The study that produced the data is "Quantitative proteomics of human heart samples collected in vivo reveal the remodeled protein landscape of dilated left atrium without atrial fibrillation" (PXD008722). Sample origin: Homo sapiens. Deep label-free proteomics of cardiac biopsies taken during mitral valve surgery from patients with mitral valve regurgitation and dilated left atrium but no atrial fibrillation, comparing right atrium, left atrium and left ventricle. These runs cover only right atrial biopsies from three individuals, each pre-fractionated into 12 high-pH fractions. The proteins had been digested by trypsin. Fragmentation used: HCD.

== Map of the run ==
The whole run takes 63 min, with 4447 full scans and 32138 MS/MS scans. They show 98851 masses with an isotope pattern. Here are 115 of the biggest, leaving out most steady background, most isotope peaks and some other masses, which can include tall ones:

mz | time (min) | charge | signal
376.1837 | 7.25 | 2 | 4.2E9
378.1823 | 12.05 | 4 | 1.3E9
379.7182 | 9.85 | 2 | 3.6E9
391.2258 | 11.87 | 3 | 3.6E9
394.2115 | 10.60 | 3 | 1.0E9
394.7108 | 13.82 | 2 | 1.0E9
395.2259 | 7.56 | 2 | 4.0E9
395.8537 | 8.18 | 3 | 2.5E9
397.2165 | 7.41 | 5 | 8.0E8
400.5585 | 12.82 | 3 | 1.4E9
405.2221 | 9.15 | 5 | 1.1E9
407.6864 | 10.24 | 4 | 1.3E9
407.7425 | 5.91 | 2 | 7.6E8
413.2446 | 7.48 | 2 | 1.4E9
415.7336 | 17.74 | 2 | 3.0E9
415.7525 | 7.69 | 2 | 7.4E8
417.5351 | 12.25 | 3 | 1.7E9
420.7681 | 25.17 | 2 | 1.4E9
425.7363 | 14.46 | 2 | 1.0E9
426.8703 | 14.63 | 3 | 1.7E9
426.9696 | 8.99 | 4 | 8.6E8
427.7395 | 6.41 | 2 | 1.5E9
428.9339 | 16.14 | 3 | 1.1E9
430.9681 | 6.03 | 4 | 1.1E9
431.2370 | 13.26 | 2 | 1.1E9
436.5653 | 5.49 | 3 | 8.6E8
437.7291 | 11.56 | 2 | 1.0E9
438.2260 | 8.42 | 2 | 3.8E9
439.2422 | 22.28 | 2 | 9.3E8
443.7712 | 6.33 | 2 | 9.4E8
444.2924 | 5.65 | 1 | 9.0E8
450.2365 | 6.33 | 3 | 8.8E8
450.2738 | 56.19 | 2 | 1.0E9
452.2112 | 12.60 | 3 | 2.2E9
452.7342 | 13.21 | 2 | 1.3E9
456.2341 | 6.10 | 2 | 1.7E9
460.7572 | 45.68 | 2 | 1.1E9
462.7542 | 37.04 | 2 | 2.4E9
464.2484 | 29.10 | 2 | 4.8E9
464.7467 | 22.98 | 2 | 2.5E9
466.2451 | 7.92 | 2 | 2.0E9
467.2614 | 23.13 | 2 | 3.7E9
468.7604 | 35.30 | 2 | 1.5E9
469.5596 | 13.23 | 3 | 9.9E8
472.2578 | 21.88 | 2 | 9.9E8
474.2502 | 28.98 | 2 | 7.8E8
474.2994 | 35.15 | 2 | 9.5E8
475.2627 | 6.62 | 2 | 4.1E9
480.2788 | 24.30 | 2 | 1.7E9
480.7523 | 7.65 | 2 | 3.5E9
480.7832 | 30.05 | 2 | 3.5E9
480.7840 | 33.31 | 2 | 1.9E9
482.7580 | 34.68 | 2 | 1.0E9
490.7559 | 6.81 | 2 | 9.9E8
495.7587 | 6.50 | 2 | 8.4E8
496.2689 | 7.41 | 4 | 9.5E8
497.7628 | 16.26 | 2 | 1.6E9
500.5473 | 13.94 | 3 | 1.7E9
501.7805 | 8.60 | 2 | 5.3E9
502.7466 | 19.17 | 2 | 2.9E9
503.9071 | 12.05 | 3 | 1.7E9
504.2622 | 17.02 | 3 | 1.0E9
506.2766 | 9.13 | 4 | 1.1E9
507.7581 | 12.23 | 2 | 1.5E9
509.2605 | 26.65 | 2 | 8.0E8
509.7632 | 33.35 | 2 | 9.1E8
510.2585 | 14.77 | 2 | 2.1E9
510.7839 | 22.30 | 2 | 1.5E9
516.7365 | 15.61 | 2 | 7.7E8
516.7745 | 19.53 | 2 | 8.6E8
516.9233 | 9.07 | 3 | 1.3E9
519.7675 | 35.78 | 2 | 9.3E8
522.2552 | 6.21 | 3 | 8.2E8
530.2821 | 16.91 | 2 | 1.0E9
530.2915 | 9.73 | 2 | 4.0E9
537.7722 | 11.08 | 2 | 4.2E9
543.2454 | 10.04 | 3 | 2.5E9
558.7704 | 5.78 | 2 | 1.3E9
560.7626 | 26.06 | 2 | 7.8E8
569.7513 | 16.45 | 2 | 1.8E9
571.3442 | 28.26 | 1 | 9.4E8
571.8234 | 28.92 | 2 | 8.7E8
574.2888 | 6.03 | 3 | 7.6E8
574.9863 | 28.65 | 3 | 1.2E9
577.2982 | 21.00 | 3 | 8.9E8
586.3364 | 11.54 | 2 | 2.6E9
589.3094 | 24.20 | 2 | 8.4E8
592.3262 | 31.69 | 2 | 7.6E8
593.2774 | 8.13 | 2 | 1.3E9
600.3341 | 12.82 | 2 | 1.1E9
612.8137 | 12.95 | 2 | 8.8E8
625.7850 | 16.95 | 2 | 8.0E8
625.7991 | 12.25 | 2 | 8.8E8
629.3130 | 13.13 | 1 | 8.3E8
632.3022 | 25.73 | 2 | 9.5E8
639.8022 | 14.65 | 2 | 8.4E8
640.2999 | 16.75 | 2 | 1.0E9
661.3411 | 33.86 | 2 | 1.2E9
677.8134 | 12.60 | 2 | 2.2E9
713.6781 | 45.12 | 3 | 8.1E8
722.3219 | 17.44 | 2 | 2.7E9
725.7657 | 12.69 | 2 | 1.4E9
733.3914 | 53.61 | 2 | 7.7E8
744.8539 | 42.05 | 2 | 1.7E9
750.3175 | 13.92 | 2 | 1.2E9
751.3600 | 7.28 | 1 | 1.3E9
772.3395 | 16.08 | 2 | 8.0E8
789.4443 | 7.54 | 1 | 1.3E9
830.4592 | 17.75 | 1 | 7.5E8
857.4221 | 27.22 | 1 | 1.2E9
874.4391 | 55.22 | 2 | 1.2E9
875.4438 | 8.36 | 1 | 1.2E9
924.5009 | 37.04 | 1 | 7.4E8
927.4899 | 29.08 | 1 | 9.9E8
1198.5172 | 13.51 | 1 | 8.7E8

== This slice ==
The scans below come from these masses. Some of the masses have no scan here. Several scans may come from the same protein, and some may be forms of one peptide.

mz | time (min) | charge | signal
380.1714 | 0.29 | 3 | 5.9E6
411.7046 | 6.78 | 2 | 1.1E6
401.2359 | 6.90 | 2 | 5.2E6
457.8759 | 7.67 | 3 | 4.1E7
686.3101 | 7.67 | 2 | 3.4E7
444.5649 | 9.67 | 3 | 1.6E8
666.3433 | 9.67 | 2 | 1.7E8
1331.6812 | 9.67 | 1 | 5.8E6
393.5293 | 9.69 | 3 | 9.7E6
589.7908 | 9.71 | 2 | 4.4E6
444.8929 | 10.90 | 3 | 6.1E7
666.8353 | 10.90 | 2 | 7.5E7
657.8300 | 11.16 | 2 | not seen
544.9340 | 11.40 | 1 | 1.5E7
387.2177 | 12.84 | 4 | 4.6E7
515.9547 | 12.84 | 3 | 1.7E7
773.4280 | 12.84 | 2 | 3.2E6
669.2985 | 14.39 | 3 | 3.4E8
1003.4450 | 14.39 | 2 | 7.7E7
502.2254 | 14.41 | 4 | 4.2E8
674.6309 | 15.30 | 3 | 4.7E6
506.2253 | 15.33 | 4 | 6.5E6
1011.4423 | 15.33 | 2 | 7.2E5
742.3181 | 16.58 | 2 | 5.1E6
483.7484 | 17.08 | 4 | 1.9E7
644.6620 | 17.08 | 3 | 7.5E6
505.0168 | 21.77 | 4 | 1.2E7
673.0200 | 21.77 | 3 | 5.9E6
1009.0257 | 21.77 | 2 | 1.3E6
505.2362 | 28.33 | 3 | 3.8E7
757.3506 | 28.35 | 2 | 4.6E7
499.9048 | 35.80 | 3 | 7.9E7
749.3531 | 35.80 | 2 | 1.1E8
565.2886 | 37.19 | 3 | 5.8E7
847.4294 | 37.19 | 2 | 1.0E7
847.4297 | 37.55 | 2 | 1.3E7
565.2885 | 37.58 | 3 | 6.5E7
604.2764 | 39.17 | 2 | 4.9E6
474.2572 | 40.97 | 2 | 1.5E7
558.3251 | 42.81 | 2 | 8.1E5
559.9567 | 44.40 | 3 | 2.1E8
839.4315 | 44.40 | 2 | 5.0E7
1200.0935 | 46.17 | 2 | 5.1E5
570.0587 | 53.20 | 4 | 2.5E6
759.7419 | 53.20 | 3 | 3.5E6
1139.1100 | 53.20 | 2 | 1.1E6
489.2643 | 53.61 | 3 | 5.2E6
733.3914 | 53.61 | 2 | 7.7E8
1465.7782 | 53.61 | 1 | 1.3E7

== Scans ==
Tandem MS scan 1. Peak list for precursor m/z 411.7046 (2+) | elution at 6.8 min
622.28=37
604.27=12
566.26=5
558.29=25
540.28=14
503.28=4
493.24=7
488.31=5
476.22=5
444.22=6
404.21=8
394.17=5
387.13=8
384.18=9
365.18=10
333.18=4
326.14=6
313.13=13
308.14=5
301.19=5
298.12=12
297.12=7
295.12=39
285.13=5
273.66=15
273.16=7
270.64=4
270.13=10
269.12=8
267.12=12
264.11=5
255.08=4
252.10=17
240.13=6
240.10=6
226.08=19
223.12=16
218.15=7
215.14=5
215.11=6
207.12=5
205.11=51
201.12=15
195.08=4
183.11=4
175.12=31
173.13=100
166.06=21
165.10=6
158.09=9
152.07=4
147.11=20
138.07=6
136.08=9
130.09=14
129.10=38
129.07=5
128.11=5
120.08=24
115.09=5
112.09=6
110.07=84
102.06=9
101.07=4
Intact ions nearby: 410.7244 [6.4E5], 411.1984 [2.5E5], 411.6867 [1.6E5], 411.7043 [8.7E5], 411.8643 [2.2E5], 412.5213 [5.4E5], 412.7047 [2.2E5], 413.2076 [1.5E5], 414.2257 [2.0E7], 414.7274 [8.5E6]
Peptide: unidentified

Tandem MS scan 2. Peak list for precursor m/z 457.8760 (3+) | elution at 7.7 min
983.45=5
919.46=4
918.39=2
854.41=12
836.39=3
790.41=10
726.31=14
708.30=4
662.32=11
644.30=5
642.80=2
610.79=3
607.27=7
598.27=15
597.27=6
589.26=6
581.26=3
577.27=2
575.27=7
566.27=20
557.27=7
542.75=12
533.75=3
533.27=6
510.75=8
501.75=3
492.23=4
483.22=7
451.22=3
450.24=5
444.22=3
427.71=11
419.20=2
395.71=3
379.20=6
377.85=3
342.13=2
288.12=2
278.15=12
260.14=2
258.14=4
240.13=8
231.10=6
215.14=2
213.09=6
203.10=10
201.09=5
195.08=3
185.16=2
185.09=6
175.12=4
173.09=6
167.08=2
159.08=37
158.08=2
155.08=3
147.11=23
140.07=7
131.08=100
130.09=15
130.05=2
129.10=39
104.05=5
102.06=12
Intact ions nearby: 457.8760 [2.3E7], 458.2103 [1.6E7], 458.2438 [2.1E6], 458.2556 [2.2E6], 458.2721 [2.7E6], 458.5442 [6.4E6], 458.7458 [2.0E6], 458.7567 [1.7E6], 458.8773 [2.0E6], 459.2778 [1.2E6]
Peptide: SAETEKEM[Oxidation]ATMK
Posterior probability: 99%
From: Myosin-6 (MYH6, P13533) (or a close relative)
Annotation:
- imm E, 102.06
- imm M, 104.05
- y1-H2O, 129.10
- y1-NH3, 130.09
- a2, 131.08
- y1, 147.11
- int AT-H2O, 155.08
- b2, 159.08
- int AT, 173.09
- int AE, 201.09
- int ET-CO, 203.10
- int ET-H2O, 213.09
- int ET, 231.10
- int EK-H2O, 240.13
- int EK, 258.14
- y2-H2O, 260.14
- y2, 278.15
- b3, 288.12
- y3, 379.20
- y7-CH4SO++, 395.71
- y7-NH3++, 419.20
- y7++, 427.71
- y4, 450.24
- y8-H2O++, 483.22
- y8++, 492.23
- y9-CH4SO++, 510.75
- y5-CH4SO, 533.27
- y9-H2O++, 533.75
- y9++, 542.75
- y10-CH4SO++, 575.27
- y5, 597.27
- y10-H2O++, 598.27
- y10++, 607.27
- y11-CH4SO++, 610.79
- y11++, 642.80
- y6-CH4SO, 662.32
- y6-H2O, 708.30
- y6, 726.31
- y7-CH4SO, 790.41
- y7, 854.41
- y8-CH4SO, 919.46
- y8, 983.45

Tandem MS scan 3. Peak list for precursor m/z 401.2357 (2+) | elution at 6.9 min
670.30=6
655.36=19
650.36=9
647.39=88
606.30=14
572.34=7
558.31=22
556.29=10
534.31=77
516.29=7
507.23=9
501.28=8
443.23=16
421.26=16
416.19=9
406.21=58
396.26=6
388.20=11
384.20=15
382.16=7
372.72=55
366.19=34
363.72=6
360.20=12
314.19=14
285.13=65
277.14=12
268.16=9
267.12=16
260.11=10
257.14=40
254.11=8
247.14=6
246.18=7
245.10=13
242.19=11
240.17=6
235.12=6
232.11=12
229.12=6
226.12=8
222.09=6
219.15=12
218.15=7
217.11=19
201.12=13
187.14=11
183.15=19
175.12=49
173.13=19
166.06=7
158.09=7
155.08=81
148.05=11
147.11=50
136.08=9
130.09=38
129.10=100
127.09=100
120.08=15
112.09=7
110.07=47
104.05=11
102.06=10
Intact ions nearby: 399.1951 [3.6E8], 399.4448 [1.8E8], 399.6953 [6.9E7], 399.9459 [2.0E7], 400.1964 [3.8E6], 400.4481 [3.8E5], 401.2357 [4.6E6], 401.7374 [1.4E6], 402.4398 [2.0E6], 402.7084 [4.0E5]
Peptide: GPLKC[Carbamidomethyl]VK
Posterior probability: 99%
From: cAMP-dependent protein kinase type I-alpha regulatory subunit (PRKAR1A, P10644) (or a close relative)
Annotation:
- a2, 127.09
- y1-H2O, 129.10
- y1-NH3, 130.09
- y1, 147.11
- b2, 155.08
- int C[Carbamidomethyl]V-CO, 232.11
- a3, 240.17
- int LK, 242.19
- y2, 246.18
- int C[Carbamidomethyl]V, 260.11
- b3, 268.16
- y6++, 372.72
- y3-H2O, 388.20
- b4, 396.26
- y3, 406.21
- int LKC[Carbamidomethyl]V, 501.28
- y4-H2O, 516.29
- y4, 534.31
- b5, 556.29
- y5, 647.39
- b6, 655.36

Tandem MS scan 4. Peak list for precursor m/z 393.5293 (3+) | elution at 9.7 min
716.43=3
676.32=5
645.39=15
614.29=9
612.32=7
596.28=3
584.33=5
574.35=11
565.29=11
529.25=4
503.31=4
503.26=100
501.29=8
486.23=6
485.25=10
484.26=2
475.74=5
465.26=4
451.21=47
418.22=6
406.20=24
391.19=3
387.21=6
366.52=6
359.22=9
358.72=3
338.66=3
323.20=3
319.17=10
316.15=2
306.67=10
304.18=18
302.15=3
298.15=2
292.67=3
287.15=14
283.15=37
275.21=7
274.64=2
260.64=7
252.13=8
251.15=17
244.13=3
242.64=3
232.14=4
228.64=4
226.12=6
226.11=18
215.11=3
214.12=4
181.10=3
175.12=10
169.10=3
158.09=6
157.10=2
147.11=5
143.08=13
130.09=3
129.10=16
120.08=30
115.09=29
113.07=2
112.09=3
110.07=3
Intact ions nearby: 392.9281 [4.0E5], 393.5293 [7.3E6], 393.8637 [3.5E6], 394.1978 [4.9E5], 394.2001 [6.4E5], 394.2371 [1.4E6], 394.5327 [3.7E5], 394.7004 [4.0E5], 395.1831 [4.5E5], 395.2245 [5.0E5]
Peptide: FRM[Oxidation]PQPSSGR
Posterior probability: 99%
From: NADH dehydrogenase [ubiquinone] flavoprotein 3, mitochondrial (NDUFV3, P56181)
Annotation:
- imm R-NH3, 112.09
- imm F, 120.08
- y1-NH3, 158.09
- y1, 175.12
- y2-NH3, 215.11
- b3++, 226.11
- int PQ, 226.12
- y2, 232.14
- y5++, 252.13
- b4++, 274.64
- b2-NH3, 287.15
- y3-NH3, 302.15
- b2, 304.18
- y3, 319.17
- b5++, 338.66
- b3-CH4SO, 387.21
- y4, 406.20
- b3, 451.21
- b4-CH4SO, 484.26
- y5-H2O, 485.25
- y5-NH3, 486.23
- y5, 503.26
- int RM[Oxidation]PQ, 529.25
- b5-CH4SO, 612.32
- y6-NH3, 614.29
- b5, 676.32

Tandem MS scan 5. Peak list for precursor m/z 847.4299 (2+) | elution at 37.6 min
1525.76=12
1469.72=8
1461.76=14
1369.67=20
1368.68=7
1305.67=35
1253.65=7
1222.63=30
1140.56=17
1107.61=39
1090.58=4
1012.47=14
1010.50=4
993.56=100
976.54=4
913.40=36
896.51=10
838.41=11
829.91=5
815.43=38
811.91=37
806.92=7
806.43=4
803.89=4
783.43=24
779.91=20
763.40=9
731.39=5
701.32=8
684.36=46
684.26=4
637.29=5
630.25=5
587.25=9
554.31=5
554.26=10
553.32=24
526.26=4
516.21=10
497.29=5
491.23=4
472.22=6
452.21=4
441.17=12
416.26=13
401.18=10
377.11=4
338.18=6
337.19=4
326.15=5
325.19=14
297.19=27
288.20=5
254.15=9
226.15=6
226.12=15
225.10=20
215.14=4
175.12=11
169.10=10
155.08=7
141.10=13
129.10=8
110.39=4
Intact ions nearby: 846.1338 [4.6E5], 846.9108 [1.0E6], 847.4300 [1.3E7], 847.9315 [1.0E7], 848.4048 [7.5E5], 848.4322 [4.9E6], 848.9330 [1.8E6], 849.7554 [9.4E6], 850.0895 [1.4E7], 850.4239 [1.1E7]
Peptide: APGVM[Oxidation]DNPLVMHQLR
Posterior probability: 99%
From: Myosin-6 (MYH6, P13533)
Annotation:
- a2, 141.10
- int PG, 155.08
- b2, 169.10
- y1, 175.12
- b3, 226.12
- int PGV, 254.15
- y2, 288.20
- a4, 297.19
- b4, 325.19
- int M[Oxidation]DN, 377.11
- int PGVM[Oxidation], 401.18
- y3, 416.26
- b5, 472.22
- y8++, 497.29
- int PGVM[Oxidation]D, 516.21
- y4, 553.32
- b6, 587.25
- int PGVM[Oxidation]DN, 630.25
- b7-CH4SO, 637.29
- b7-NH3, 684.26
- y5, 684.36
- y14-CH4SO++, 779.91
- y6, 783.43
- y14++, 811.91
- p-CH4SO++, 815.43
- y7, 896.51
- y8-NH3, 976.54
- y8, 993.56
- b10, 1010.50
- y9-NH3, 1090.58
- y9, 1107.61
- y10, 1222.63
- y11-CH4SO, 1305.67
- y11, 1369.67
- y13-CH4SO, 1461.76
- y13, 1525.76

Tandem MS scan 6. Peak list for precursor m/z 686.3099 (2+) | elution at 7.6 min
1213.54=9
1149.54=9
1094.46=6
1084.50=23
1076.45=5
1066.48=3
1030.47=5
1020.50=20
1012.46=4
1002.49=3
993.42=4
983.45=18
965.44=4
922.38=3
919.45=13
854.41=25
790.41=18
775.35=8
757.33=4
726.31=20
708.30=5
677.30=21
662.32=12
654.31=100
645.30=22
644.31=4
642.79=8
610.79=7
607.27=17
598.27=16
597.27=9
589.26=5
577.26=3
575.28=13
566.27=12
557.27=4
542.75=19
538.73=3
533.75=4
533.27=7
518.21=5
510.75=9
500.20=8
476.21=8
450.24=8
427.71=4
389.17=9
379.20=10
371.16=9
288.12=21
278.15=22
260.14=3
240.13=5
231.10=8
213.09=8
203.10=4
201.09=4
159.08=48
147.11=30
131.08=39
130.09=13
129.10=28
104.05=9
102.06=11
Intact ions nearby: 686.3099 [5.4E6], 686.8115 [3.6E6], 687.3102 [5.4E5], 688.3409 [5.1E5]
Same neutral mass as scan 2, at another charge and at about the same time. Recurring here: scan 2's y5, y6, y7, y7++, y8, y9++, y10++ and y11++.
Peptide: SAETEKEM[Oxidation]ATMK
Posterior probability: 99%
From: Myosin-6 (MYH6, P13533) (or a close relative)
Annotation:
- imm E, 102.06
- imm M, 104.05
- y1-H2O, 129.10
- y1-NH3, 130.09
- a2, 131.08
- y1, 147.11
- b2, 159.08
- int AE, 201.09
- int ET-CO, 203.10
- int ET-H2O, 213.09
- int ET, 231.10
- y2-H2O, 260.14
- y2, 278.15
- b3, 288.12
- b4-H2O, 371.16
- y3, 379.20
- b4, 389.17
- y7++, 427.71
- y4, 450.24
- b5-H2O, 500.20
- y9-CH4SO++, 510.75
- b5, 518.21
- y5-CH4SO, 533.27
- y9-H2O++, 533.75
- b10-H2O++, 538.73
- y9++, 542.75
- y10-CH4SO++, 575.28
- y5, 597.27
- y10-H2O++, 598.27
- y10++, 607.27
- y11-CH4SO++, 610.79
- y11++, 642.79
- p-CH4SO++, 654.31
- y6-CH4SO, 662.32
- p-H2O++, 677.30
- y6-H2O, 708.30
- y6, 726.31
- b7-H2O, 757.33
- b7, 775.35
- y7-CH4SO, 790.41
- y7, 854.41
- y8-CH4SO, 919.45
- b8, 922.38
- y8-H2O, 965.44
- y8, 983.45
- b9, 993.42
- y9-CH4SO, 1020.50
- b10-CH4SO, 1030.47
- y9-H2O, 1066.48
- b10-H2O, 1076.45
- y9, 1084.50
- b10, 1094.46
- y10-CH4SO, 1149.54
- y10, 1213.54

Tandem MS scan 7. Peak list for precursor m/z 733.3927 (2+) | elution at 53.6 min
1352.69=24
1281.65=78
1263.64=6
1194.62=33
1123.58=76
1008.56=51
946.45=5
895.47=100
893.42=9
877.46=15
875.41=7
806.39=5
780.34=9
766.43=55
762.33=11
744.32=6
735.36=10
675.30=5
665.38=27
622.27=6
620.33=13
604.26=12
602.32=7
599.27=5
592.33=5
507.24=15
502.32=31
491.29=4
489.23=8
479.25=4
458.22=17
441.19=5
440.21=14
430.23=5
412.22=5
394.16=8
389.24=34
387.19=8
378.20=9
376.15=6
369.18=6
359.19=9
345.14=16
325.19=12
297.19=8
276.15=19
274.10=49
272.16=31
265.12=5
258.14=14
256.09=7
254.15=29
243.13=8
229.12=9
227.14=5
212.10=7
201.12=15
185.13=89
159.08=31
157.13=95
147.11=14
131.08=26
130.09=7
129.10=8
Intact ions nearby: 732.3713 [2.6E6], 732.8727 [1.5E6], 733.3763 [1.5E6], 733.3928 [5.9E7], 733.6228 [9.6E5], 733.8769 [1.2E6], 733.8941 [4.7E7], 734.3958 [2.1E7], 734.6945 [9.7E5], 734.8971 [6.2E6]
Peptide: LASADIETYLLEK
Posterior probability: 99%
From: Myosin-6 (MYH6, P13533) (or a close relative)
Annotation:
- y1-H2O, 129.10
- y1-NH3, 130.09
- int AS-CO, 131.08
- y1, 147.11
- a2, 157.13
- int AS, 159.08
- b2, 185.13
- int DI-CO, 201.12
- int DI, 229.12
- int IE, 243.13
- b3-H2O, 254.15
- int SAD-H2O, 256.09
- y2-H2O, 258.14
- int TY, 265.12
- b3, 272.16
- int SAD, 274.10
- y2, 276.15
- b4-H2O, 325.19
- int ASAD, 345.14
- int ETY-H2O, 376.15
- int TYL, 378.20
- int SADI, 387.19
- y3, 389.24
- int ETY, 394.16
- a5, 430.23
- b5-H2O, 440.21
- b5, 458.22
- int TYLL, 491.29
- y4, 502.32
- int IETY, 507.24
- y5, 665.38
- y6, 766.43
- y7-H2O, 877.46
- y7, 895.47
- b9-H2O, 946.45
- y8, 1008.56
- y9, 1123.58
- y10, 1194.62
- y11-H2O, 1263.64
- y11, 1281.65
- y12, 1352.69

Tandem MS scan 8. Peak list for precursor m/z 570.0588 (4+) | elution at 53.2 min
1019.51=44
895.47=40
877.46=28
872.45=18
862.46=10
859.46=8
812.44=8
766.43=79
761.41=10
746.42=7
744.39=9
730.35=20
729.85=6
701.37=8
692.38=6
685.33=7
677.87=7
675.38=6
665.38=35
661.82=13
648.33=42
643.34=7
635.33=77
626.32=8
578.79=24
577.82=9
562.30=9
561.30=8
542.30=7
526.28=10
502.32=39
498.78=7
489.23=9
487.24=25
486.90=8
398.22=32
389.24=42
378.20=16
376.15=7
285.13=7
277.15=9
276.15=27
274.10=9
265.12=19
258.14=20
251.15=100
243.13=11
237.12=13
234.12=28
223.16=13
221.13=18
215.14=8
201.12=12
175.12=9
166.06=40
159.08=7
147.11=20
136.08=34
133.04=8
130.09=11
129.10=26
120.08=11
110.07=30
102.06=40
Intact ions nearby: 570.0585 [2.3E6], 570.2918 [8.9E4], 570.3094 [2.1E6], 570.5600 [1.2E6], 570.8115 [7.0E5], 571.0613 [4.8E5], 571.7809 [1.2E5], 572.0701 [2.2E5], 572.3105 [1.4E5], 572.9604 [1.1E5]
Against scan 7, the neutral mass is about 811.44 Da heavier. Recurring here: scan 7's y1, y2, y3, y4, y5, y6 and y7.
Peptide: IHFGATGKLASADIETYLLEK
Posterior probability: 99%
From: Myosin-6 (MYH6, P13533) (or a close relative)
Annotation:
- imm E, 102.06
- imm H, 110.07
- imm F, 120.08
- y1-H2O, 129.10
- y1-NH3, 130.09
- imm Y, 136.08
- y1, 147.11
- int TG, 159.08
- int IE-CO, 215.14
- a2, 223.16
- int TY-CO, 237.12
- int IE, 243.13
- b2, 251.15
- y2-H2O, 258.14
- int TY, 265.12
- int SAD, 274.10
- y2, 276.15
- int YL, 277.15
- int HF, 285.13
- int TYL, 378.20
- y3, 389.24
- b3, 398.22
- b10++, 498.78
- y4, 502.32
- b5, 526.28
- b11++, 542.30
- y9++, 562.30
- b12++, 577.82
- b13-H2O++, 626.32
- b13++, 635.33
- y5, 665.38
- y6, 766.43
- b8, 812.44
- y7-H2O, 877.46
- y7, 895.47

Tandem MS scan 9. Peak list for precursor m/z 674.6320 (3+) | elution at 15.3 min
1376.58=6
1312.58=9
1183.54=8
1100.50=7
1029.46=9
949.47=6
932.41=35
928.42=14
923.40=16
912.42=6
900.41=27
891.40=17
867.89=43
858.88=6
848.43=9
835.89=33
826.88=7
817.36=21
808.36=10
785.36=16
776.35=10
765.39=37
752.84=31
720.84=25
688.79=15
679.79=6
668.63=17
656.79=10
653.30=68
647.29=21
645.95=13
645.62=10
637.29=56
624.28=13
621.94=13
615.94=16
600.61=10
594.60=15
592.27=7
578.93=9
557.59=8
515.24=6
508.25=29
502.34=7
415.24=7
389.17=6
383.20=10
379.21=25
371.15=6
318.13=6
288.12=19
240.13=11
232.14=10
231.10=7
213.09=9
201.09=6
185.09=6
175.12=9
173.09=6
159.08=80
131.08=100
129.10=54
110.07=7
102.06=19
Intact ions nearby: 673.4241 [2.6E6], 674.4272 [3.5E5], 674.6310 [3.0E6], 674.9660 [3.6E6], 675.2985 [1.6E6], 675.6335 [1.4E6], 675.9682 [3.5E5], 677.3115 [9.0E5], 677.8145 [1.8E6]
Compared with scan 2, this peptide measures about 650.27 Da heavier. Recurring here: that scan's b2 and b3. Shifted by that mass, divided by the ion's charge: scan 2's y2 to 928.42 (y7 here), y3 to 1029.46 (y8 here), y4 to 1100.50 (y9 here), y6 to 1376.58 (y11 here), y7++ to 752.84 (y12++ here).
Peptide: SAETEKEM[Oxidation]ATM[Dioxidation]KEEFGR
Posterior probability: 90%
From: Myosin-6 (MYH6, P13533)
Annotation:
- imm E, 102.06
- a2, 131.08
- b2, 159.08
- int AT, 173.09
- y1, 175.12
- int AE, 201.09
- int ET-H2O, 213.09
- int ET, 231.10
- y2, 232.14
- b3, 288.12
- b4-H2O, 371.15
- y3, 379.21
- y6++, 383.20
- b4, 389.17
- y4, 508.25
- y8++, 515.24
- y14+++, 578.93
- y15+++, 621.94
- y5, 637.29
- y16+++, 645.62
- y16+++ isotope, 645.95
- p-CH4SO+++, 653.30
- y11-CH4SO++, 656.79
- p-H2O+++, 668.63
- y11-H2O++, 679.79
- y11++, 688.79
- y12-CH4SO++, 720.84
- y12++, 752.84
- y6, 765.39
- y13-CH4SO++, 785.36
- y13-H2O++, 808.36
- y13++, 817.36
- y14-CH4SO++, 835.89
- y14-H2O++, 858.88
- y14++, 867.89
- y15-CH4SO++, 900.41
- y15-H2O++, 923.40
- y7, 928.42
- y15++, 932.41
- y8, 1029.46
- y9, 1100.50
- y10-CH4SO, 1183.54
- y11-CH4SO, 1312.58
- y11, 1376.58

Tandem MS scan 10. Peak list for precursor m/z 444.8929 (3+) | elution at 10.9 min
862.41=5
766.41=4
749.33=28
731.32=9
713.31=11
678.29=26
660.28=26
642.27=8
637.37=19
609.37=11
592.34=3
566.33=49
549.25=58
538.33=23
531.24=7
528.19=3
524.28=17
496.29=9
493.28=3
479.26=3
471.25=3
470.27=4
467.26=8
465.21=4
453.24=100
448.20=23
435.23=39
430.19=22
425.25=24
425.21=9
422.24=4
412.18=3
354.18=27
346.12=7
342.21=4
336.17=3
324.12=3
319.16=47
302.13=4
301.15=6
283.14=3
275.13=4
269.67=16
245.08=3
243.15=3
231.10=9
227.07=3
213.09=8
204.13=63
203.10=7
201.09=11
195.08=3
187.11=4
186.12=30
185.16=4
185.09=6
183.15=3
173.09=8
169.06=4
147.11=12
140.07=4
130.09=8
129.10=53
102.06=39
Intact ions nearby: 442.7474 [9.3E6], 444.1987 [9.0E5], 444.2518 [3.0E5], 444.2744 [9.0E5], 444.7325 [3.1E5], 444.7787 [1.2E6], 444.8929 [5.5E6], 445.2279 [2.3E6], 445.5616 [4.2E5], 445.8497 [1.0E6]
Peptide: EGGKVIAETEN[Deamidated]GK
Posterior probability: 99%
From: Myosin-6 (MYH6, P13533)
Annotation:
- a1, 102.06
- y1-H2O, 129.10
- y1-NH3, 130.09
- y1, 147.11
- b2-H2O, 169.06
- int AE-CO, 173.09
- y2-H2O, 186.12
- y2-NH3, 187.11
- int AE, 201.09
- int ET-CO, 203.10
- y2, 204.13
- int ET-H2O, 213.09
- int EN[Deamidated]-H2O, 227.07
- int ET, 231.10
- int GGK, 243.15
- int EN[Deamidated], 245.08
- y5++, 275.13
- y3-H2O, 301.15
- y3-NH3, 302.13
- y3, 319.16
- int GGKV, 342.21
- int TEN[Deamidated], 346.12
- b4-H2O, 354.18
- y4-H2O, 430.19
- y4, 448.20
- b5-H2O, 453.24
- b5, 471.25
- y5-H2O, 531.24
- y5, 549.25
- b6-H2O, 566.33
- b7-H2O, 637.37
- y6-H2O, 660.28
- y6, 678.29
- y7-H2O, 731.32
- y7, 749.33
- b8-H2O, 766.41
- y8, 862.41

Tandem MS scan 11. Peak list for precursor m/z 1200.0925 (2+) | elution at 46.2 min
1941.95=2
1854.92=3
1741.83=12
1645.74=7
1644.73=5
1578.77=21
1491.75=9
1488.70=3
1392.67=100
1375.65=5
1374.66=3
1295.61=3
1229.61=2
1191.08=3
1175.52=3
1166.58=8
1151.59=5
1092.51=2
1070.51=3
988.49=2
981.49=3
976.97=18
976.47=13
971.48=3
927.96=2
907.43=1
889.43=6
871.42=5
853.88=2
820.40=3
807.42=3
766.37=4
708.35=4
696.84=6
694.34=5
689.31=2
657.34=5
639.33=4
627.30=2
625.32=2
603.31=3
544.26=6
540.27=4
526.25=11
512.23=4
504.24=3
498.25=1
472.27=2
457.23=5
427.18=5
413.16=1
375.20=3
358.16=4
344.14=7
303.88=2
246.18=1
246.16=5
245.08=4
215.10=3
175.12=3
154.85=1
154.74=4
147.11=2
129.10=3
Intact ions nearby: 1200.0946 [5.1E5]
Peptide: VDELSLYSVPEGQSKYVEEAR as its M+1 isotope
Posterior probability: 99%
From: MICOS complex subunit MIC26 (APOO, Q9BUR5)
Annotation:
- y1, 175.12
- b2, 215.10
- int DE, 245.08
- y2, 246.16
- b3, 344.14
- int DEL, 358.16
- y3, 375.20
- b4, 457.23
- y4, 504.24
- b5-H2O, 526.25
- b5, 544.26
- y5, 603.31
- int PEGQSK, 627.30
- b6-H2O, 639.33
- b6, 657.34
- y12++, 696.84
- y6, 766.37
- b7, 820.40
- y15++, 871.42
- b8-H2O, 889.43
- b8, 907.43
- y16++, 927.96
- y17++, 971.48
- y8, 981.49
- b9-H2O, 988.49
- y10, 1166.58
- p-NH3++, 1191.08
- y11, 1295.61
- y12-H2O, 1374.66
- y12-NH3, 1375.65
- y12, 1392.67
- y13, 1491.75
- y14, 1578.77
- y15, 1741.83
- y16, 1854.92
- y17, 1941.95

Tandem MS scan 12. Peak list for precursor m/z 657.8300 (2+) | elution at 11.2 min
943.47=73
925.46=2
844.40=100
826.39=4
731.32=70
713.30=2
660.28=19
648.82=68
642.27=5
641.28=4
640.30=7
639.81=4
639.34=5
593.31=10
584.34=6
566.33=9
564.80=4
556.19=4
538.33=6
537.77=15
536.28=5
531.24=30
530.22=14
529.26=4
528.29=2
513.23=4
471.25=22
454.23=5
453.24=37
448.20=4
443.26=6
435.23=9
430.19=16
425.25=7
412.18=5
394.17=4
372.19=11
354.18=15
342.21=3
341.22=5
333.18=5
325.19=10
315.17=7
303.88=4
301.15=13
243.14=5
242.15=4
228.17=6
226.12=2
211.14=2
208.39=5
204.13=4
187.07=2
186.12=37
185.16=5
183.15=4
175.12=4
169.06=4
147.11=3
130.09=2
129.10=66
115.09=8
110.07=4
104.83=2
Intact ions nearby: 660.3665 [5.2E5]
Against scan 10, the neutral mass is about 18.01 Da lighter. Recurring here: that scan's b5, y1 and y2. Moved by the same mass: that scan's y3 to 301.15, y4 to 430.19, y5 to 531.24, y6 to 660.28, y7 to 731.32.
Peptide: EGGKVIAETEN[Ammonia-loss]GK
Posterior probability: 75%
From: Myosin-6 (MYH6, P13533), if the peptide is right
Annotation:
- y1-H2O, 129.10
- y1-NH3, 130.09
- y1, 147.11
- b2-H2O, 169.06
- y2-H2O, 186.12
- b2, 187.07
- y2, 204.13
- int KV, 228.17
- int GGK, 243.14
- y3, 301.15
- int GGKV, 342.21
- b4-H2O, 354.18
- b4, 372.19
- y4-H2O, 412.18
- y4, 430.19
- a5, 443.26
- b5-H2O, 453.24
- b5-NH3, 454.23
- b5, 471.25
- y5-H2O, 513.23
- y5, 531.24
- y10++, 536.28
- y11++, 564.80
- b6-H2O, 566.33
- b6, 584.34
- y12++, 593.31
- y6-H2O, 642.27
- p-H2O++, 648.82
- y6, 660.28
- y7-H2O, 713.30
- y7, 731.32
- y8-H2O, 826.39
- y8, 844.40
- y9-H2O, 925.46
- y9, 943.47

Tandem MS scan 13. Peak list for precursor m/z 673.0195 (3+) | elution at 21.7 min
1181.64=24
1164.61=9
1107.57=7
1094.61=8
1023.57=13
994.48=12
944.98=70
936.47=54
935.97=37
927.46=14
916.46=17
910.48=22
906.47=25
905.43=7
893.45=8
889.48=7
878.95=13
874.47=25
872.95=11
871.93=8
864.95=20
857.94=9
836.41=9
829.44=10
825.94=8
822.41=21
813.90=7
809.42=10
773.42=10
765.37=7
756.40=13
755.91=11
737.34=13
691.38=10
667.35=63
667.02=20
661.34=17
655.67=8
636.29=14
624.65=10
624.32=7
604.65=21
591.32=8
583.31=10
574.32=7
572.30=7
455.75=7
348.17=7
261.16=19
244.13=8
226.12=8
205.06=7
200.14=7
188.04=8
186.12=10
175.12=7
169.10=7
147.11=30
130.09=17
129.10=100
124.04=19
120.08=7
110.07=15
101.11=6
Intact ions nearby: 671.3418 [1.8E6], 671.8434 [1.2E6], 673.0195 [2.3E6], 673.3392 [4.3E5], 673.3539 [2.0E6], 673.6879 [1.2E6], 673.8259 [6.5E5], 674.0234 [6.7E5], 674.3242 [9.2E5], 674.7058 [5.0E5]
Peptide: KGSSFQ[Deamidated]TVSALHRENLNK
Posterior probability: 99%
From: Myosin-6 (MYH6, P13533) (or a close relative)
Annotation:
- a1, 101.11
- imm H, 110.07
- imm F, 120.08
- y1-H2O, 129.10
- y1-NH3, 130.09
- y1, 147.11
- b2-NH3, 169.10
- b2, 186.12
- y2-NH3, 244.13
- y2, 261.16
- y7++, 455.75
- y10++, 591.32
- b6, 636.29
- p-H2O+++, 667.02
- p-NH3+++, 667.35
- y12++, 691.38
- b7, 737.34
- y13++, 755.91
- y6-NH3, 756.40
- y6, 773.42
- b15-NH3++, 813.90
- b15++, 822.41
- y14++, 829.44
- b8, 836.41
- y15++, 872.95
- b16++, 878.95
- y7-NH3, 893.45
- b9-H2O, 905.43
- y7, 910.48
- y16++, 916.46
- b17-NH3++, 927.46
- b17++, 935.97
- y17-NH3++, 936.47
- y17++, 944.98
- b10, 994.48
- y8, 1023.57
- y9, 1094.61
- b11, 1107.57
- y10-NH3, 1164.61
- y10, 1181.64

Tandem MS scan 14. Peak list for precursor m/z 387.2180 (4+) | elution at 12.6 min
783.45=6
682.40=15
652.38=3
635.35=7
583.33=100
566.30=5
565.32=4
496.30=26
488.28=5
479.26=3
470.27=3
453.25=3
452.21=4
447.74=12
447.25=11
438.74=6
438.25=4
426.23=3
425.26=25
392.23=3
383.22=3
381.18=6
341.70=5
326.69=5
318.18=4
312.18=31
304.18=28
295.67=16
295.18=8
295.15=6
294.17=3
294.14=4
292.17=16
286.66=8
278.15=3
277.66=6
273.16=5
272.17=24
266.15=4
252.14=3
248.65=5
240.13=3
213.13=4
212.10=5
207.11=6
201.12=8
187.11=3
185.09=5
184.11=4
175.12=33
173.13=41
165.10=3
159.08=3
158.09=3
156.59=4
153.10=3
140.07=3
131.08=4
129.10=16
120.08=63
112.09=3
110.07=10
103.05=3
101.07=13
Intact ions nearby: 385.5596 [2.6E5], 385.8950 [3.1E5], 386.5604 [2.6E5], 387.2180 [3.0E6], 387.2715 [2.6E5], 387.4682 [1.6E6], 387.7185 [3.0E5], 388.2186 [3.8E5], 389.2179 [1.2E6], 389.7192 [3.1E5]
Peptide: KKGSSFQTVSALHR
Posterior probability: 99%
From: Myosin-6 (MYH6, P13533) (or a close relative)
Annotation:
- imm Q, 101.07
- imm H, 110.07
- imm R-NH3, 112.09
- imm F, 120.08
- b2++, 129.10
- int SA-CO, 131.08
- y2++, 156.59
- y1-NH3, 158.09
- int SA, 159.08
- int TV-CO, 173.13
- y1, 175.12
- int VS, 187.11
- int TV, 201.12
- y3++, 213.13
- y4++, 248.65
- int KGS, 273.16
- y5++, 292.17
- y2-H2O, 294.17
- y2-NH3, 295.15
- y2, 312.18
- b6++, 318.18
- y6++, 341.70
- y7-H2O++, 383.22
- y7++, 392.23
- y3, 425.26
- y8-H2O++, 447.25
- y8-NH3++, 447.74
- b5-H2O, 470.27
- b5, 488.28
- y4, 496.30
- y5-H2O, 565.32
- y5-NH3, 566.30
- y5, 583.33
- b6, 635.35
- y6, 682.40
- y7, 783.45

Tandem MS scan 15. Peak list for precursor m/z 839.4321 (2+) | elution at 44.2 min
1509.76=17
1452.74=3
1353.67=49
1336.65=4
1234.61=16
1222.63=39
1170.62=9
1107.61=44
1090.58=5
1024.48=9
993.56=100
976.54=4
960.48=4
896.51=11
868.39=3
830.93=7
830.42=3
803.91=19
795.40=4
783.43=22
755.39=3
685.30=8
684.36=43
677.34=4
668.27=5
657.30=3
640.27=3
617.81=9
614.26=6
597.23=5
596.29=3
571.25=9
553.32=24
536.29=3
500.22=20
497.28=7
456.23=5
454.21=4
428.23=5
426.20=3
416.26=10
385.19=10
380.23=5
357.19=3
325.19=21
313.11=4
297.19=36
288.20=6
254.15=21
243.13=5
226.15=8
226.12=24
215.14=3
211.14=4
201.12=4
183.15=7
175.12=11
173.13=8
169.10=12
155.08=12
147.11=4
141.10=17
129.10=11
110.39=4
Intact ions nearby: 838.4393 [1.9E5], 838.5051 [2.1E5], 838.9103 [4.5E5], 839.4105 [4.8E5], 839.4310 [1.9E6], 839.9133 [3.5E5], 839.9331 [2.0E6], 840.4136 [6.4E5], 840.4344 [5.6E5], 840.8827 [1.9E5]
Relative to scan 5, this peptide measures about 16.00 Da lighter. The peaks in common include scan 5's y4, y5, y6, y7, y8, y8++, y9 and y10. Shifted by that mass, divided by the ion's charge: that scan's b5 to 456.23, b6 to 571.25, y11 to 1353.67, y13 to 1509.76, y14++ to 803.91.
Peptide: APGVMDNPLVMHQLR
Posterior probability: 99%
From: Myosin-6 (MYH6, P13533)
Annotation:
- a2, 141.10
- int PG, 155.08
- b2, 169.10
- y1, 175.12
- int PL-CO, 183.15
- int PL, 211.14
- b3, 226.12
- int PGV, 254.15
- y2, 288.20
- a4, 297.19
- b4, 325.19
- int PGVM, 385.19
- y3, 416.26
- a5, 428.23
- b5, 456.23
- y8++, 497.28
- int PGVMD, 500.22
- y4-NH3, 536.29
- y4, 553.32
- b6, 571.25
- int PGVMDN, 614.26
- a7, 657.30
- b7-NH3, 668.27
- y11++, 677.34
- y5, 684.36
- b7, 685.30
- y13++, 755.39
- y6, 783.43
- y14-NH3++, 795.40
- y14++, 803.91
- p-H2O++, 830.42
- p-H2O++ isotope, 830.93
- y7, 896.51
- y8-NH3, 976.54
- y8, 993.56
- y9-NH3, 1090.58
- y9, 1107.61
- y10, 1222.63
- y11-NH3, 1336.65
- y11, 1353.67
- y12, 1452.74
- y13, 1509.76

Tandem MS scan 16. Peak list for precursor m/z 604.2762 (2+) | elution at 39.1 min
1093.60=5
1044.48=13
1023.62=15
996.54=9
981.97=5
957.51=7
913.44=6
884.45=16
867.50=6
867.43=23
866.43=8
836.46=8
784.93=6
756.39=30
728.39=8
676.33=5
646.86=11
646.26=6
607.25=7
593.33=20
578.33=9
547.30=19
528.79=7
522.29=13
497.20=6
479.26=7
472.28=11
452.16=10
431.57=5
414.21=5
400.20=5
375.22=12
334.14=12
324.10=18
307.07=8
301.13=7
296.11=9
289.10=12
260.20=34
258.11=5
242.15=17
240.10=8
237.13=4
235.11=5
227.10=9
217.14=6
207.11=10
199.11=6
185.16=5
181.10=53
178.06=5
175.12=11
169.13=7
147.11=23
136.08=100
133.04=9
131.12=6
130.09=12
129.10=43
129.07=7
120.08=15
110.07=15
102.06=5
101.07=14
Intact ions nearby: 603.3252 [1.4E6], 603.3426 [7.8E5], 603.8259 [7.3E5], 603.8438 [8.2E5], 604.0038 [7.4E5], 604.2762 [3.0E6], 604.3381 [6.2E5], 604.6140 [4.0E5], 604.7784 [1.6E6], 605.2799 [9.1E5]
Peptide: YC[Carbamidomethyl]QYAFDLK
Posterior probability: 99%
From: Mothers against decapentaplegic homolog 4 (SMAD4, Q13485)
Annotation:
- imm Q, 101.07
- imm F, 120.08
- y1-H2O, 129.10
- y1-NH3, 130.09
- imm C(cam), 133.04
- imm Y, 136.08
- y1, 147.11
- int YA-CO, 207.11
- int YA, 235.11
- y2, 260.20
- int C[Carbamidomethyl]Q, 289.10
- a2, 296.11
- b2, 324.10
- int AFD, 334.14
- y3, 375.22
- b3, 452.16
- int YAFD, 497.20
- y4, 522.29
- y5, 593.33
- y6, 756.39
- y7-H2O, 866.43
- y7-NH3, 867.43
- y7, 884.45
- y8, 1044.48

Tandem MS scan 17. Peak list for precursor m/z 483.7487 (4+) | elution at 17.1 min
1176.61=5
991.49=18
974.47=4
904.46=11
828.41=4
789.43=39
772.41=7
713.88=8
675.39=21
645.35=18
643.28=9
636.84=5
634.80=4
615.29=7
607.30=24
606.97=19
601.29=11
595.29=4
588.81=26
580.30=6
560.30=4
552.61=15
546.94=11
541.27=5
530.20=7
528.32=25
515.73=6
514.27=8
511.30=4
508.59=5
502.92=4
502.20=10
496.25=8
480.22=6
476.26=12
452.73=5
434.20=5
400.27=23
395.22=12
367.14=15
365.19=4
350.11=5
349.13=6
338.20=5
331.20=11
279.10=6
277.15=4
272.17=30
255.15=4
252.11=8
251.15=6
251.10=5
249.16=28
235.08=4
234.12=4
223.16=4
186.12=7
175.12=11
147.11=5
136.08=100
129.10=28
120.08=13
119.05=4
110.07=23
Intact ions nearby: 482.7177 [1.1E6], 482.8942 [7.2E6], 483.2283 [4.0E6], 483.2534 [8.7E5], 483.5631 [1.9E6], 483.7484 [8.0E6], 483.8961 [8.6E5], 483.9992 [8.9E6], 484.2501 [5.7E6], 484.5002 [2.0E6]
Peptide: LYDNHLGKSN[Deamidated]NFQKPR
Posterior probability: 98%
From: Myosin-6 (MYH6, P13533)
Annotation:
- imm H, 110.07
- imm F, 120.08
- imm Y, 136.08
- y1, 175.12
- int GK, 186.12
- int HL-CO, 223.16
- a2, 249.16
- int YD-CO, 251.10
- int HL, 251.15
- int NH, 252.11
- y2-NH3, 255.15
- y2, 272.17
- b2, 277.15
- int YD, 279.10
- y5++, 338.20
- int NHL, 365.19
- int DNH, 367.14
- y6++, 395.22
- y3, 400.27
- y7++, 452.73
- y12+++, 476.26
- int DNHL, 480.22
- y8++, 496.25
- y4-NH3, 511.30
- y13+++, 514.27
- y4, 528.32
- int YDNH, 530.20
- y14+++, 552.61
- y9++, 560.30
- y10-NH3++, 580.30
- y10++, 588.81
- y15+++, 606.97
- y15+++ isotope, 607.30
- a5, 615.29
- y11-NH3++, 636.84
- b5, 643.28
- y11++, 645.35
- y5, 675.39
- y12++, 713.88
- y6-NH3, 772.41
- y6, 789.43
- y14++, 828.41
- y7, 904.46
- y8-NH3, 974.47
- y8, 991.49
- y10, 1176.61

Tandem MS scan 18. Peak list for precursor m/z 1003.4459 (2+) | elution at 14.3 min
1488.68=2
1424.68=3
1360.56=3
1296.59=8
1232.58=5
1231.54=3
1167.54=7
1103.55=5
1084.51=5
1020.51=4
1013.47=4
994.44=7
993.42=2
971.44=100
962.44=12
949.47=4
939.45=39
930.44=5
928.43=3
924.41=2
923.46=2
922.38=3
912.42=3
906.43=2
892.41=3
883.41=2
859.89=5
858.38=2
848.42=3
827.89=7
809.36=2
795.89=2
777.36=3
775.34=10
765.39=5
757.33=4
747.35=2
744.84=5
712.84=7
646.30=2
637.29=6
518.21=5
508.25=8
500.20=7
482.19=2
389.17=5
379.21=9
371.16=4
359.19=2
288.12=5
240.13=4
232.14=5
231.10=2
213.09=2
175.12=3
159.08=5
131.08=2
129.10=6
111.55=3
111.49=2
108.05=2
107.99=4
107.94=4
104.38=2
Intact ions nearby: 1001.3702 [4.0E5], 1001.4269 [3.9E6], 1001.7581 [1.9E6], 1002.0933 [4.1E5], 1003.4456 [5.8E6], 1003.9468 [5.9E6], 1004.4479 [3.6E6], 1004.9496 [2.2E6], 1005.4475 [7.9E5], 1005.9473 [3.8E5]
Compared with scan 9, this peptide measures about 16.00 Da lighter. Recurring here: scan 9's b3, b4, y1, y2, y3, y4, y5 and y6. Shifted by that mass, divided by the ion's charge: scan 9's y7 to 912.42, y8 to 1013.47, y9 to 1084.51, y12++ to 744.84, y13++ to 809.36.
Peptide: SAETEKEM[Oxidation]ATM[Oxidation]KEEFGR
Posterior probability: 99%
From: Myosin-6 (MYH6, P13533)
Annotation:
- a2, 131.08
- b2, 159.08
- y1, 175.12
- y2, 232.14
- b3, 288.12
- int TEK, 359.19
- b4-H2O, 371.16
- y3, 379.21
- b4, 389.17
- b5-H2O, 500.20
- y4, 508.25
- b5, 518.21
- y5, 637.29
- b6, 646.30
- y12-CH4SO++, 712.84
- y12++, 744.84
- a7, 747.35
- b7-H2O, 757.33
- y6, 765.39
- b7, 775.34
- y13-CH4SO++, 777.36
- y13++, 809.36
- y14-CH4SO++, 827.89
- y7-CH4SO, 848.42
- b8-CH4SO, 858.38
- y14++, 859.89
- y15-CH4SO++, 892.41
- y7, 912.42
- b8, 922.38
- y15++, 924.41
- y8-CH4SO, 949.47
- p-CH4SO++, 971.44
- b9, 993.42
- p-H2O++, 994.44
- y8, 1013.47
- y9-CH4SO, 1020.51
- y9, 1084.51
- y10-CH4SO, 1167.54
- y10, 1231.54
- y11-CH4SO, 1296.59
- y12-CH4SO, 1424.68
- y12, 1488.68

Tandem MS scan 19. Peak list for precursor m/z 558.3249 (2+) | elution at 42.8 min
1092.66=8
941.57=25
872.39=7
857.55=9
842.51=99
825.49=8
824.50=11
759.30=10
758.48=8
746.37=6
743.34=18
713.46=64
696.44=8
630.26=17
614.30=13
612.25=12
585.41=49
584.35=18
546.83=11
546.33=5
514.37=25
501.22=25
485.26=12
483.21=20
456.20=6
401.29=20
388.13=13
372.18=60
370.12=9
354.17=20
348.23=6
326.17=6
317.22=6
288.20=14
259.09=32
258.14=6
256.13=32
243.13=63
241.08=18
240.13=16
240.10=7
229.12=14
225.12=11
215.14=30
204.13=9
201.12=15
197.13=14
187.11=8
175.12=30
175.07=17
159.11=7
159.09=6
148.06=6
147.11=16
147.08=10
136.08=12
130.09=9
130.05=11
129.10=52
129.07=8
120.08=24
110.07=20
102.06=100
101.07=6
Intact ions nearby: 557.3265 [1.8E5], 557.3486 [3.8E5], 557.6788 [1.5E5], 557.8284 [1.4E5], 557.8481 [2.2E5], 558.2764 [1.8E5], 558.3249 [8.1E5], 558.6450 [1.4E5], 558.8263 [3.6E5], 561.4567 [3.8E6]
Peptide: SSVEQALLLR
Posterior probability: 99%
From: Ankyrin repeat and SOCS box protein 11 (ASB11, Q8WXH4)
Annotation:
- imm Q, 101.07
- imm E, 102.06
- a2, 147.08
- b2, 175.07
- y1, 175.12
- b3-H2O, 256.13
- y2, 288.20
- y3, 401.29
- y4, 514.37
- y5, 585.41
- y6-NH3, 696.44
- y6, 713.46
- y7-H2O, 824.50
- y7-NH3, 825.49
- y7, 842.51
- y8, 941.57

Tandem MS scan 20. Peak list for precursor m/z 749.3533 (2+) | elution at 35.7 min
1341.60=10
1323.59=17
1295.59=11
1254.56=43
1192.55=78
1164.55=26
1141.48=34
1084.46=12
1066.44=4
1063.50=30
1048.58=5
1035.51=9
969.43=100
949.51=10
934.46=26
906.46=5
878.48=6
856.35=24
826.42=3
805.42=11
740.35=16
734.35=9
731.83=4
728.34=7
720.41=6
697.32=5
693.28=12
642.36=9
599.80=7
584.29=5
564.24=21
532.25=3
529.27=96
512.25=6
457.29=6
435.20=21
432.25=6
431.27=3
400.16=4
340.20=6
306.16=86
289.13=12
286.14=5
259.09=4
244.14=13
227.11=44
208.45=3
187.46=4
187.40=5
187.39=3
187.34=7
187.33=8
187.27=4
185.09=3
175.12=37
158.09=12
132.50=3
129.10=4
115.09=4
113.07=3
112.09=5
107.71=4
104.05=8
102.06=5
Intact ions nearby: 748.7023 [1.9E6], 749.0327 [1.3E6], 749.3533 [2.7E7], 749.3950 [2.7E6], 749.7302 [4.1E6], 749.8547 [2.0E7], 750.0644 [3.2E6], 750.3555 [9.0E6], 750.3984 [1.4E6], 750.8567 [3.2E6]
Peptide: SRLGDLYEEEMR
Posterior probability: 99%
From: Vimentin (VIM, P08670)
Annotation:
- imm E, 102.06
- imm M, 104.05
- imm R-NH3, 112.09
- y1-NH3, 158.09
- y1, 175.12
- b2-NH3, 227.11
- b2, 244.14
- int EE, 259.09
- int LGD, 286.14
- y2-NH3, 289.13
- y2, 306.16
- b3-NH3, 340.20
- y3, 435.20
- b5-NH3, 512.25
- b5, 529.27
- b9++, 532.25
- y4, 564.24
- b6, 642.36
- y5, 693.28
- y11-NH3++, 697.32
- p-H2O++, 740.35
- b7, 805.42
- y6, 856.35
- a8, 906.46
- b8, 934.46
- y7, 969.43
- a9, 1035.51
- b9, 1063.50
- y8-H2O, 1066.44
- y8, 1084.46
- y9, 1141.48
- a10, 1164.55
- b10, 1192.55
- y10, 1254.56
- a11, 1295.59
- b11, 1323.59

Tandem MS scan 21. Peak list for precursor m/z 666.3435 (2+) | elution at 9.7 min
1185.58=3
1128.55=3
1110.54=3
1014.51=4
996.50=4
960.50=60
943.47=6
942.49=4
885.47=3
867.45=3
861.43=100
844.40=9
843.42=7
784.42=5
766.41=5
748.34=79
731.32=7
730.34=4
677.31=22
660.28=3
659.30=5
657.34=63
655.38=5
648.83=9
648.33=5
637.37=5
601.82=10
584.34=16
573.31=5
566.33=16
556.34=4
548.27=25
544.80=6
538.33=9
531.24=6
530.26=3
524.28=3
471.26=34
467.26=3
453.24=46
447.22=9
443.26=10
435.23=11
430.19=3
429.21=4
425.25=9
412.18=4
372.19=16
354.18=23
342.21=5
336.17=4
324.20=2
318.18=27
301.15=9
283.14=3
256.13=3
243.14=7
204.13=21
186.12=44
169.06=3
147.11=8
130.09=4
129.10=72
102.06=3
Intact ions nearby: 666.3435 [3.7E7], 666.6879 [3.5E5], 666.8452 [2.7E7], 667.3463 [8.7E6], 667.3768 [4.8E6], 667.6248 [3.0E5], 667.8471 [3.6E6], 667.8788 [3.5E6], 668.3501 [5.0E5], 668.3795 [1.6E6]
Against scan 10, the neutral mass is about 0.98 Da lighter. Recurring here: scan 10's b5, y1 and y2. Shifted by that mass: that scan's y3 to 318.18, y4 to 447.22, y5 to 548.27, y6 to 677.31, y7 to 748.34.
Peptide: EGGKVIAETENGK
Posterior probability: 99%
From: Myosin-6 (MYH6, P13533)
Annotation:
- a1, 102.06
- y1-H2O, 129.10
- y1-NH3, 130.09
- y1, 147.11
- b2-H2O, 169.06
- y2-H2O, 186.12
- y2, 204.13
- int GGK, 243.14
- y3-NH3, 301.15
- y3, 318.18
- int GGKV, 342.21
- b4-H2O, 354.18
- b4, 372.19
- y4-H2O, 429.21
- y4-NH3, 430.19
- a5, 443.26
- y4, 447.22
- b5-H2O, 453.24
- b5, 471.26
- y5-H2O, 530.26
- y5-NH3, 531.24
- y10++, 544.80
- y5, 548.27
- a6, 556.34
- b6-H2O, 566.33
- y11++, 573.31
- b6, 584.34
- y12++, 601.82
- b7-H2O, 637.37
- b7, 655.38
- p-H2O++, 657.34
- y6-H2O, 659.30
- y6-NH3, 660.28
- y6, 677.31
- y7-H2O, 730.34
- y7-NH3, 731.32
- y7, 748.34
- b8-H2O, 766.41
- b8, 784.42
- y8-H2O, 843.42
- y8-NH3, 844.40
- y8, 861.43
- b9-H2O, 867.45
- b9, 885.47
- y9-H2O, 942.49
- y9-NH3, 943.47
- y9, 960.50
- b10-H2O, 996.50
- b10, 1014.51
- b11-H2O, 1110.54
- b11, 1128.55
- b12, 1185.58

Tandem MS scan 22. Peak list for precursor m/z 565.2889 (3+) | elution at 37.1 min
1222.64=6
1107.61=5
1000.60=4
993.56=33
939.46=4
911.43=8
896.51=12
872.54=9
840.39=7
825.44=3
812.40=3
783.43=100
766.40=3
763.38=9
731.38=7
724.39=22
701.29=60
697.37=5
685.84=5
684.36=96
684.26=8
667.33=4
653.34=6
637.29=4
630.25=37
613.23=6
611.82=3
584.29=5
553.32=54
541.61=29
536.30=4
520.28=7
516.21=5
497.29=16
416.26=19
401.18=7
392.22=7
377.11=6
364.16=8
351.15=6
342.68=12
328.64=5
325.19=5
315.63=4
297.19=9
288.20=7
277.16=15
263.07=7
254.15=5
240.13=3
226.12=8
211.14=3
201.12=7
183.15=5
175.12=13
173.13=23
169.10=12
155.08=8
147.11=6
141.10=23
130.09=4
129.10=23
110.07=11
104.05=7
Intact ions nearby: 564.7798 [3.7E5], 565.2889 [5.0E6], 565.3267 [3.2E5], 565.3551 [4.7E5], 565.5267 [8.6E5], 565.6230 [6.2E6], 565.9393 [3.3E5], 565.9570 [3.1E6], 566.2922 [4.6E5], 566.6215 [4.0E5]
The same neutral mass as scan 5, at another charge. Shared peaks include scan 5's y4, y5, y6, y7, y8, y8++, y9 and y10.
Peptide: APGVM[Oxidation]DNPLVMHQLR
Posterior probability: 99%
From: Myosin-6 (MYH6, P13533)
Annotation:
- imm M, 104.05
- imm H, 110.07
- a2, 141.10
- int PG, 155.08
- b2, 169.10
- y1, 175.12
- int PL-CO, 183.15
- int PL, 211.14
- b3, 226.12
- int PGV, 254.15
- int M[Oxidation]D, 263.07
- y4++, 277.16
- y2, 288.20
- a4, 297.19
- b4, 325.19
- y5++, 342.68
- int M[Oxidation]DN, 377.11
- y6++, 392.22
- int PGVM[Oxidation], 401.18
- y3, 416.26
- y8++, 497.29
- int PGVM[Oxidation]D, 516.21
- y4-NH3, 536.30
- y14+++, 541.61
- y4, 553.32
- y10++, 611.82
- int PGVM[Oxidation]DN, 630.25
- b7-CH4SO, 637.29
- y5-NH3, 667.33
- b7-NH3, 684.26
- y5, 684.36
- b7, 701.29
- y13-CH4SO++, 731.38
- y13++, 763.38
- y6-NH3, 766.40
- y6, 783.43
- y7, 896.51
- b9, 911.43
- y8, 993.56
- y9, 1107.61
- y10, 1222.64

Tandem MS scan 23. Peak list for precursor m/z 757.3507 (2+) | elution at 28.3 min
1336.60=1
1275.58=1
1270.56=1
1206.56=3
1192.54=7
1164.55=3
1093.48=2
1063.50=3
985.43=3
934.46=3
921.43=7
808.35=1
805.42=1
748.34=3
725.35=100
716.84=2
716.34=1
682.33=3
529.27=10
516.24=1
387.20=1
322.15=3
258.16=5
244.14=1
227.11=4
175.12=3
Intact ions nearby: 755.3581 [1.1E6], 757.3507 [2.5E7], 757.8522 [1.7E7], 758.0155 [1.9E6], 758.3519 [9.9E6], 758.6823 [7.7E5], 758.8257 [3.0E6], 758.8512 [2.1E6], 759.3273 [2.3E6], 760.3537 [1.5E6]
Relative to scan 20, this peptide measures about 15.99 Da heavier. The peaks in common include scan 20's b2, b5, b7, b8, b9, b10 and y1. Shifted by that mass: scan 20's y2 to 322.15, y7 to 985.43, y10 to 1270.56.
Peptide: SRLGDLYEEEM[Oxidation]R
Posterior probability: 99%
From: Vimentin (VIM, P08670)
Annotation:
- y1, 175.12
- b2-NH3, 227.11
- b2, 244.14
- y2-CH4SO, 258.16
- y2, 322.15
- y3-CH4SO, 387.20
- y4-CH4SO, 516.24
- b5, 529.27
- p-CH4SO++, 725.35
- p-H2O++, 748.34
- b7, 805.42
- y6-CH4SO, 808.35
- y7-CH4SO, 921.43
- b8, 934.46
- y7, 985.43
- b9, 1063.50
- y9-CH4SO, 1093.48
- a10, 1164.55
- b10, 1192.54
- y10-CH4SO, 1206.56
- y10, 1270.56
- b11-CH4SO, 1275.58

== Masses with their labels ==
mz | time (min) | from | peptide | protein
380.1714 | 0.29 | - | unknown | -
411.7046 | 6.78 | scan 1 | unknown | -
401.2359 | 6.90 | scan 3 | GPLKC[Carbamidomethyl]VK | PRKAR1A (or a close relative)
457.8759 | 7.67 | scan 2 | SAETEKEM[Oxidation]ATMK | MYH6 (or a close relative)
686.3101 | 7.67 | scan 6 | SAETEKEM[Oxidation]ATMK | MYH6 (or a close relative)
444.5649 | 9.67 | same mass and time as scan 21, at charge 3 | EGGKVIAETENGK | MYH6
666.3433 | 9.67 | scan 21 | EGGKVIAETENGK | MYH6
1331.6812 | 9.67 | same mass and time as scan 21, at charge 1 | EGGKVIAETENGK | MYH6
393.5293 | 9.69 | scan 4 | FRM[Oxidation]PQPSSGR | NDUFV3
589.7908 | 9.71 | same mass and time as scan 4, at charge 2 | FRM[Oxidation]PQPSSGR | NDUFV3
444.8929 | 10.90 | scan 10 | EGGKVIAETEN[Deamidated]GK | MYH6
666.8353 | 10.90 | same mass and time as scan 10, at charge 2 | EGGKVIAETEN[Deamidated]GK | MYH6
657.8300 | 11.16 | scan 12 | EGGKVIAETEN[Ammonia-loss]GK (uncertain) | MYH6, if the peptide is right
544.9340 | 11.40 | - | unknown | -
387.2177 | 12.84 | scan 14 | KKGSSFQTVSALHR | MYH6 (or a close relative)
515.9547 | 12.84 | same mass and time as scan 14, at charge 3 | KKGSSFQTVSALHR | MYH6 (or a close relative)
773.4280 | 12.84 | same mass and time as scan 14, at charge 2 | KKGSSFQTVSALHR | MYH6 (or a close relative)
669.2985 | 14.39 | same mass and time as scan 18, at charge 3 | SAETEKEM[Oxidation]ATM[Oxidation]KEEFGR | MYH6
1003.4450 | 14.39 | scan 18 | SAETEKEM[Oxidation]ATM[Oxidation]KEEFGR | MYH6
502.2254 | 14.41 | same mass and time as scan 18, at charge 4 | SAETEKEM[Oxidation]ATM[Oxidation]KEEFGR | MYH6
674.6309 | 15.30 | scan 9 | SAETEKEM[Oxidation]ATM[Dioxidation]KEEFGR | MYH6
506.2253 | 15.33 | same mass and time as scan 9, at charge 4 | SAETEKEM[Oxidation]ATM[Dioxidation]KEEFGR | MYH6
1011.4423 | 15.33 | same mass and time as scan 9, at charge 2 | SAETEKEM[Oxidation]ATM[Dioxidation]KEEFGR | MYH6
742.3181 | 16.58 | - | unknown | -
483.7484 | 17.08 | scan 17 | LYDNHLGKSN[Deamidated]NFQKPR | MYH6
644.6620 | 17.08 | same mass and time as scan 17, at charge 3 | LYDNHLGKSN[Deamidated]NFQKPR | MYH6
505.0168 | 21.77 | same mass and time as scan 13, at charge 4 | KGSSFQ[Deamidated]TVSALHRENLNK | MYH6 (or a close relative)
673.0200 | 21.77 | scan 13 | KGSSFQ[Deamidated]TVSALHRENLNK | MYH6 (or a close relative)
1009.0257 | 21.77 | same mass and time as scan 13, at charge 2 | KGSSFQ[Deamidated]TVSALHRENLNK | MYH6 (or a close relative)
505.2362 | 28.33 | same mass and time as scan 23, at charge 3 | SRLGDLYEEEM[Oxidation]R | VIM
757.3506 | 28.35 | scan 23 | SRLGDLYEEEM[Oxidation]R | VIM
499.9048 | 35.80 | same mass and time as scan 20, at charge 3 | SRLGDLYEEEMR | VIM
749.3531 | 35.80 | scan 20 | SRLGDLYEEEMR | VIM
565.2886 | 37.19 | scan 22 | APGVM[Oxidation]DNPLVMHQLR | MYH6
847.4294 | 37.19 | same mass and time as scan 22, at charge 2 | APGVM[Oxidation]DNPLVMHQLR | MYH6
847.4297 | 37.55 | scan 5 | APGVM[Oxidation]DNPLVMHQLR | MYH6
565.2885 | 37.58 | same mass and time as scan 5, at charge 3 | APGVM[Oxidation]DNPLVMHQLR | MYH6
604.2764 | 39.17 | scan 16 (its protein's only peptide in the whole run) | YC[Carbamidomethyl]QYAFDLK | SMAD4 (rests on one peptide)
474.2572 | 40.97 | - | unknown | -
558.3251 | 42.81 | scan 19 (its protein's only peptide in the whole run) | SSVEQALLLR | ASB11 (rests on one peptide)
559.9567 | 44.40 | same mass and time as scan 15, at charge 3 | APGVMDNPLVMHQLR | MYH6
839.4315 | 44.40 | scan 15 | APGVMDNPLVMHQLR | MYH6
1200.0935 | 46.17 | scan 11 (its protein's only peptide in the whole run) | VDELSLYSVPEGQSKYVEEAR as its M+1 isotope | APOO (rests on one peptide)
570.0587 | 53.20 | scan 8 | IHFGATGKLASADIETYLLEK | MYH6 (or a close relative)
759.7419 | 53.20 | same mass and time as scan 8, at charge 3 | IHFGATGKLASADIETYLLEK | MYH6 (or a close relative)
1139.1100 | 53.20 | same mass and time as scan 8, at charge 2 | IHFGATGKLASADIETYLLEK | MYH6 (or a close relative)
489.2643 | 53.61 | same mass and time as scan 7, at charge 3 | LASADIETYLLEK | MYH6 (or a close relative)
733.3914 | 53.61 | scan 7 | LASADIETYLLEK | MYH6 (or a close relative)
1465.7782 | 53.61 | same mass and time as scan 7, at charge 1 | LASADIETYLLEK | MYH6 (or a close relative)

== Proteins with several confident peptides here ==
- Scans 2, 5, 6, 7, 8, 9, 10, 13, 14, 15, 17, 18, 21 and 22: 9 peptides of Myosin-6 (MYH6, P13533). These scans cover residues 55-67, 251-271, 553-568, 641-659, 682-696 and 844-860 of its 1939 residues. 5 of the peptides could also come from a close relative. Scan 12 may belong here too.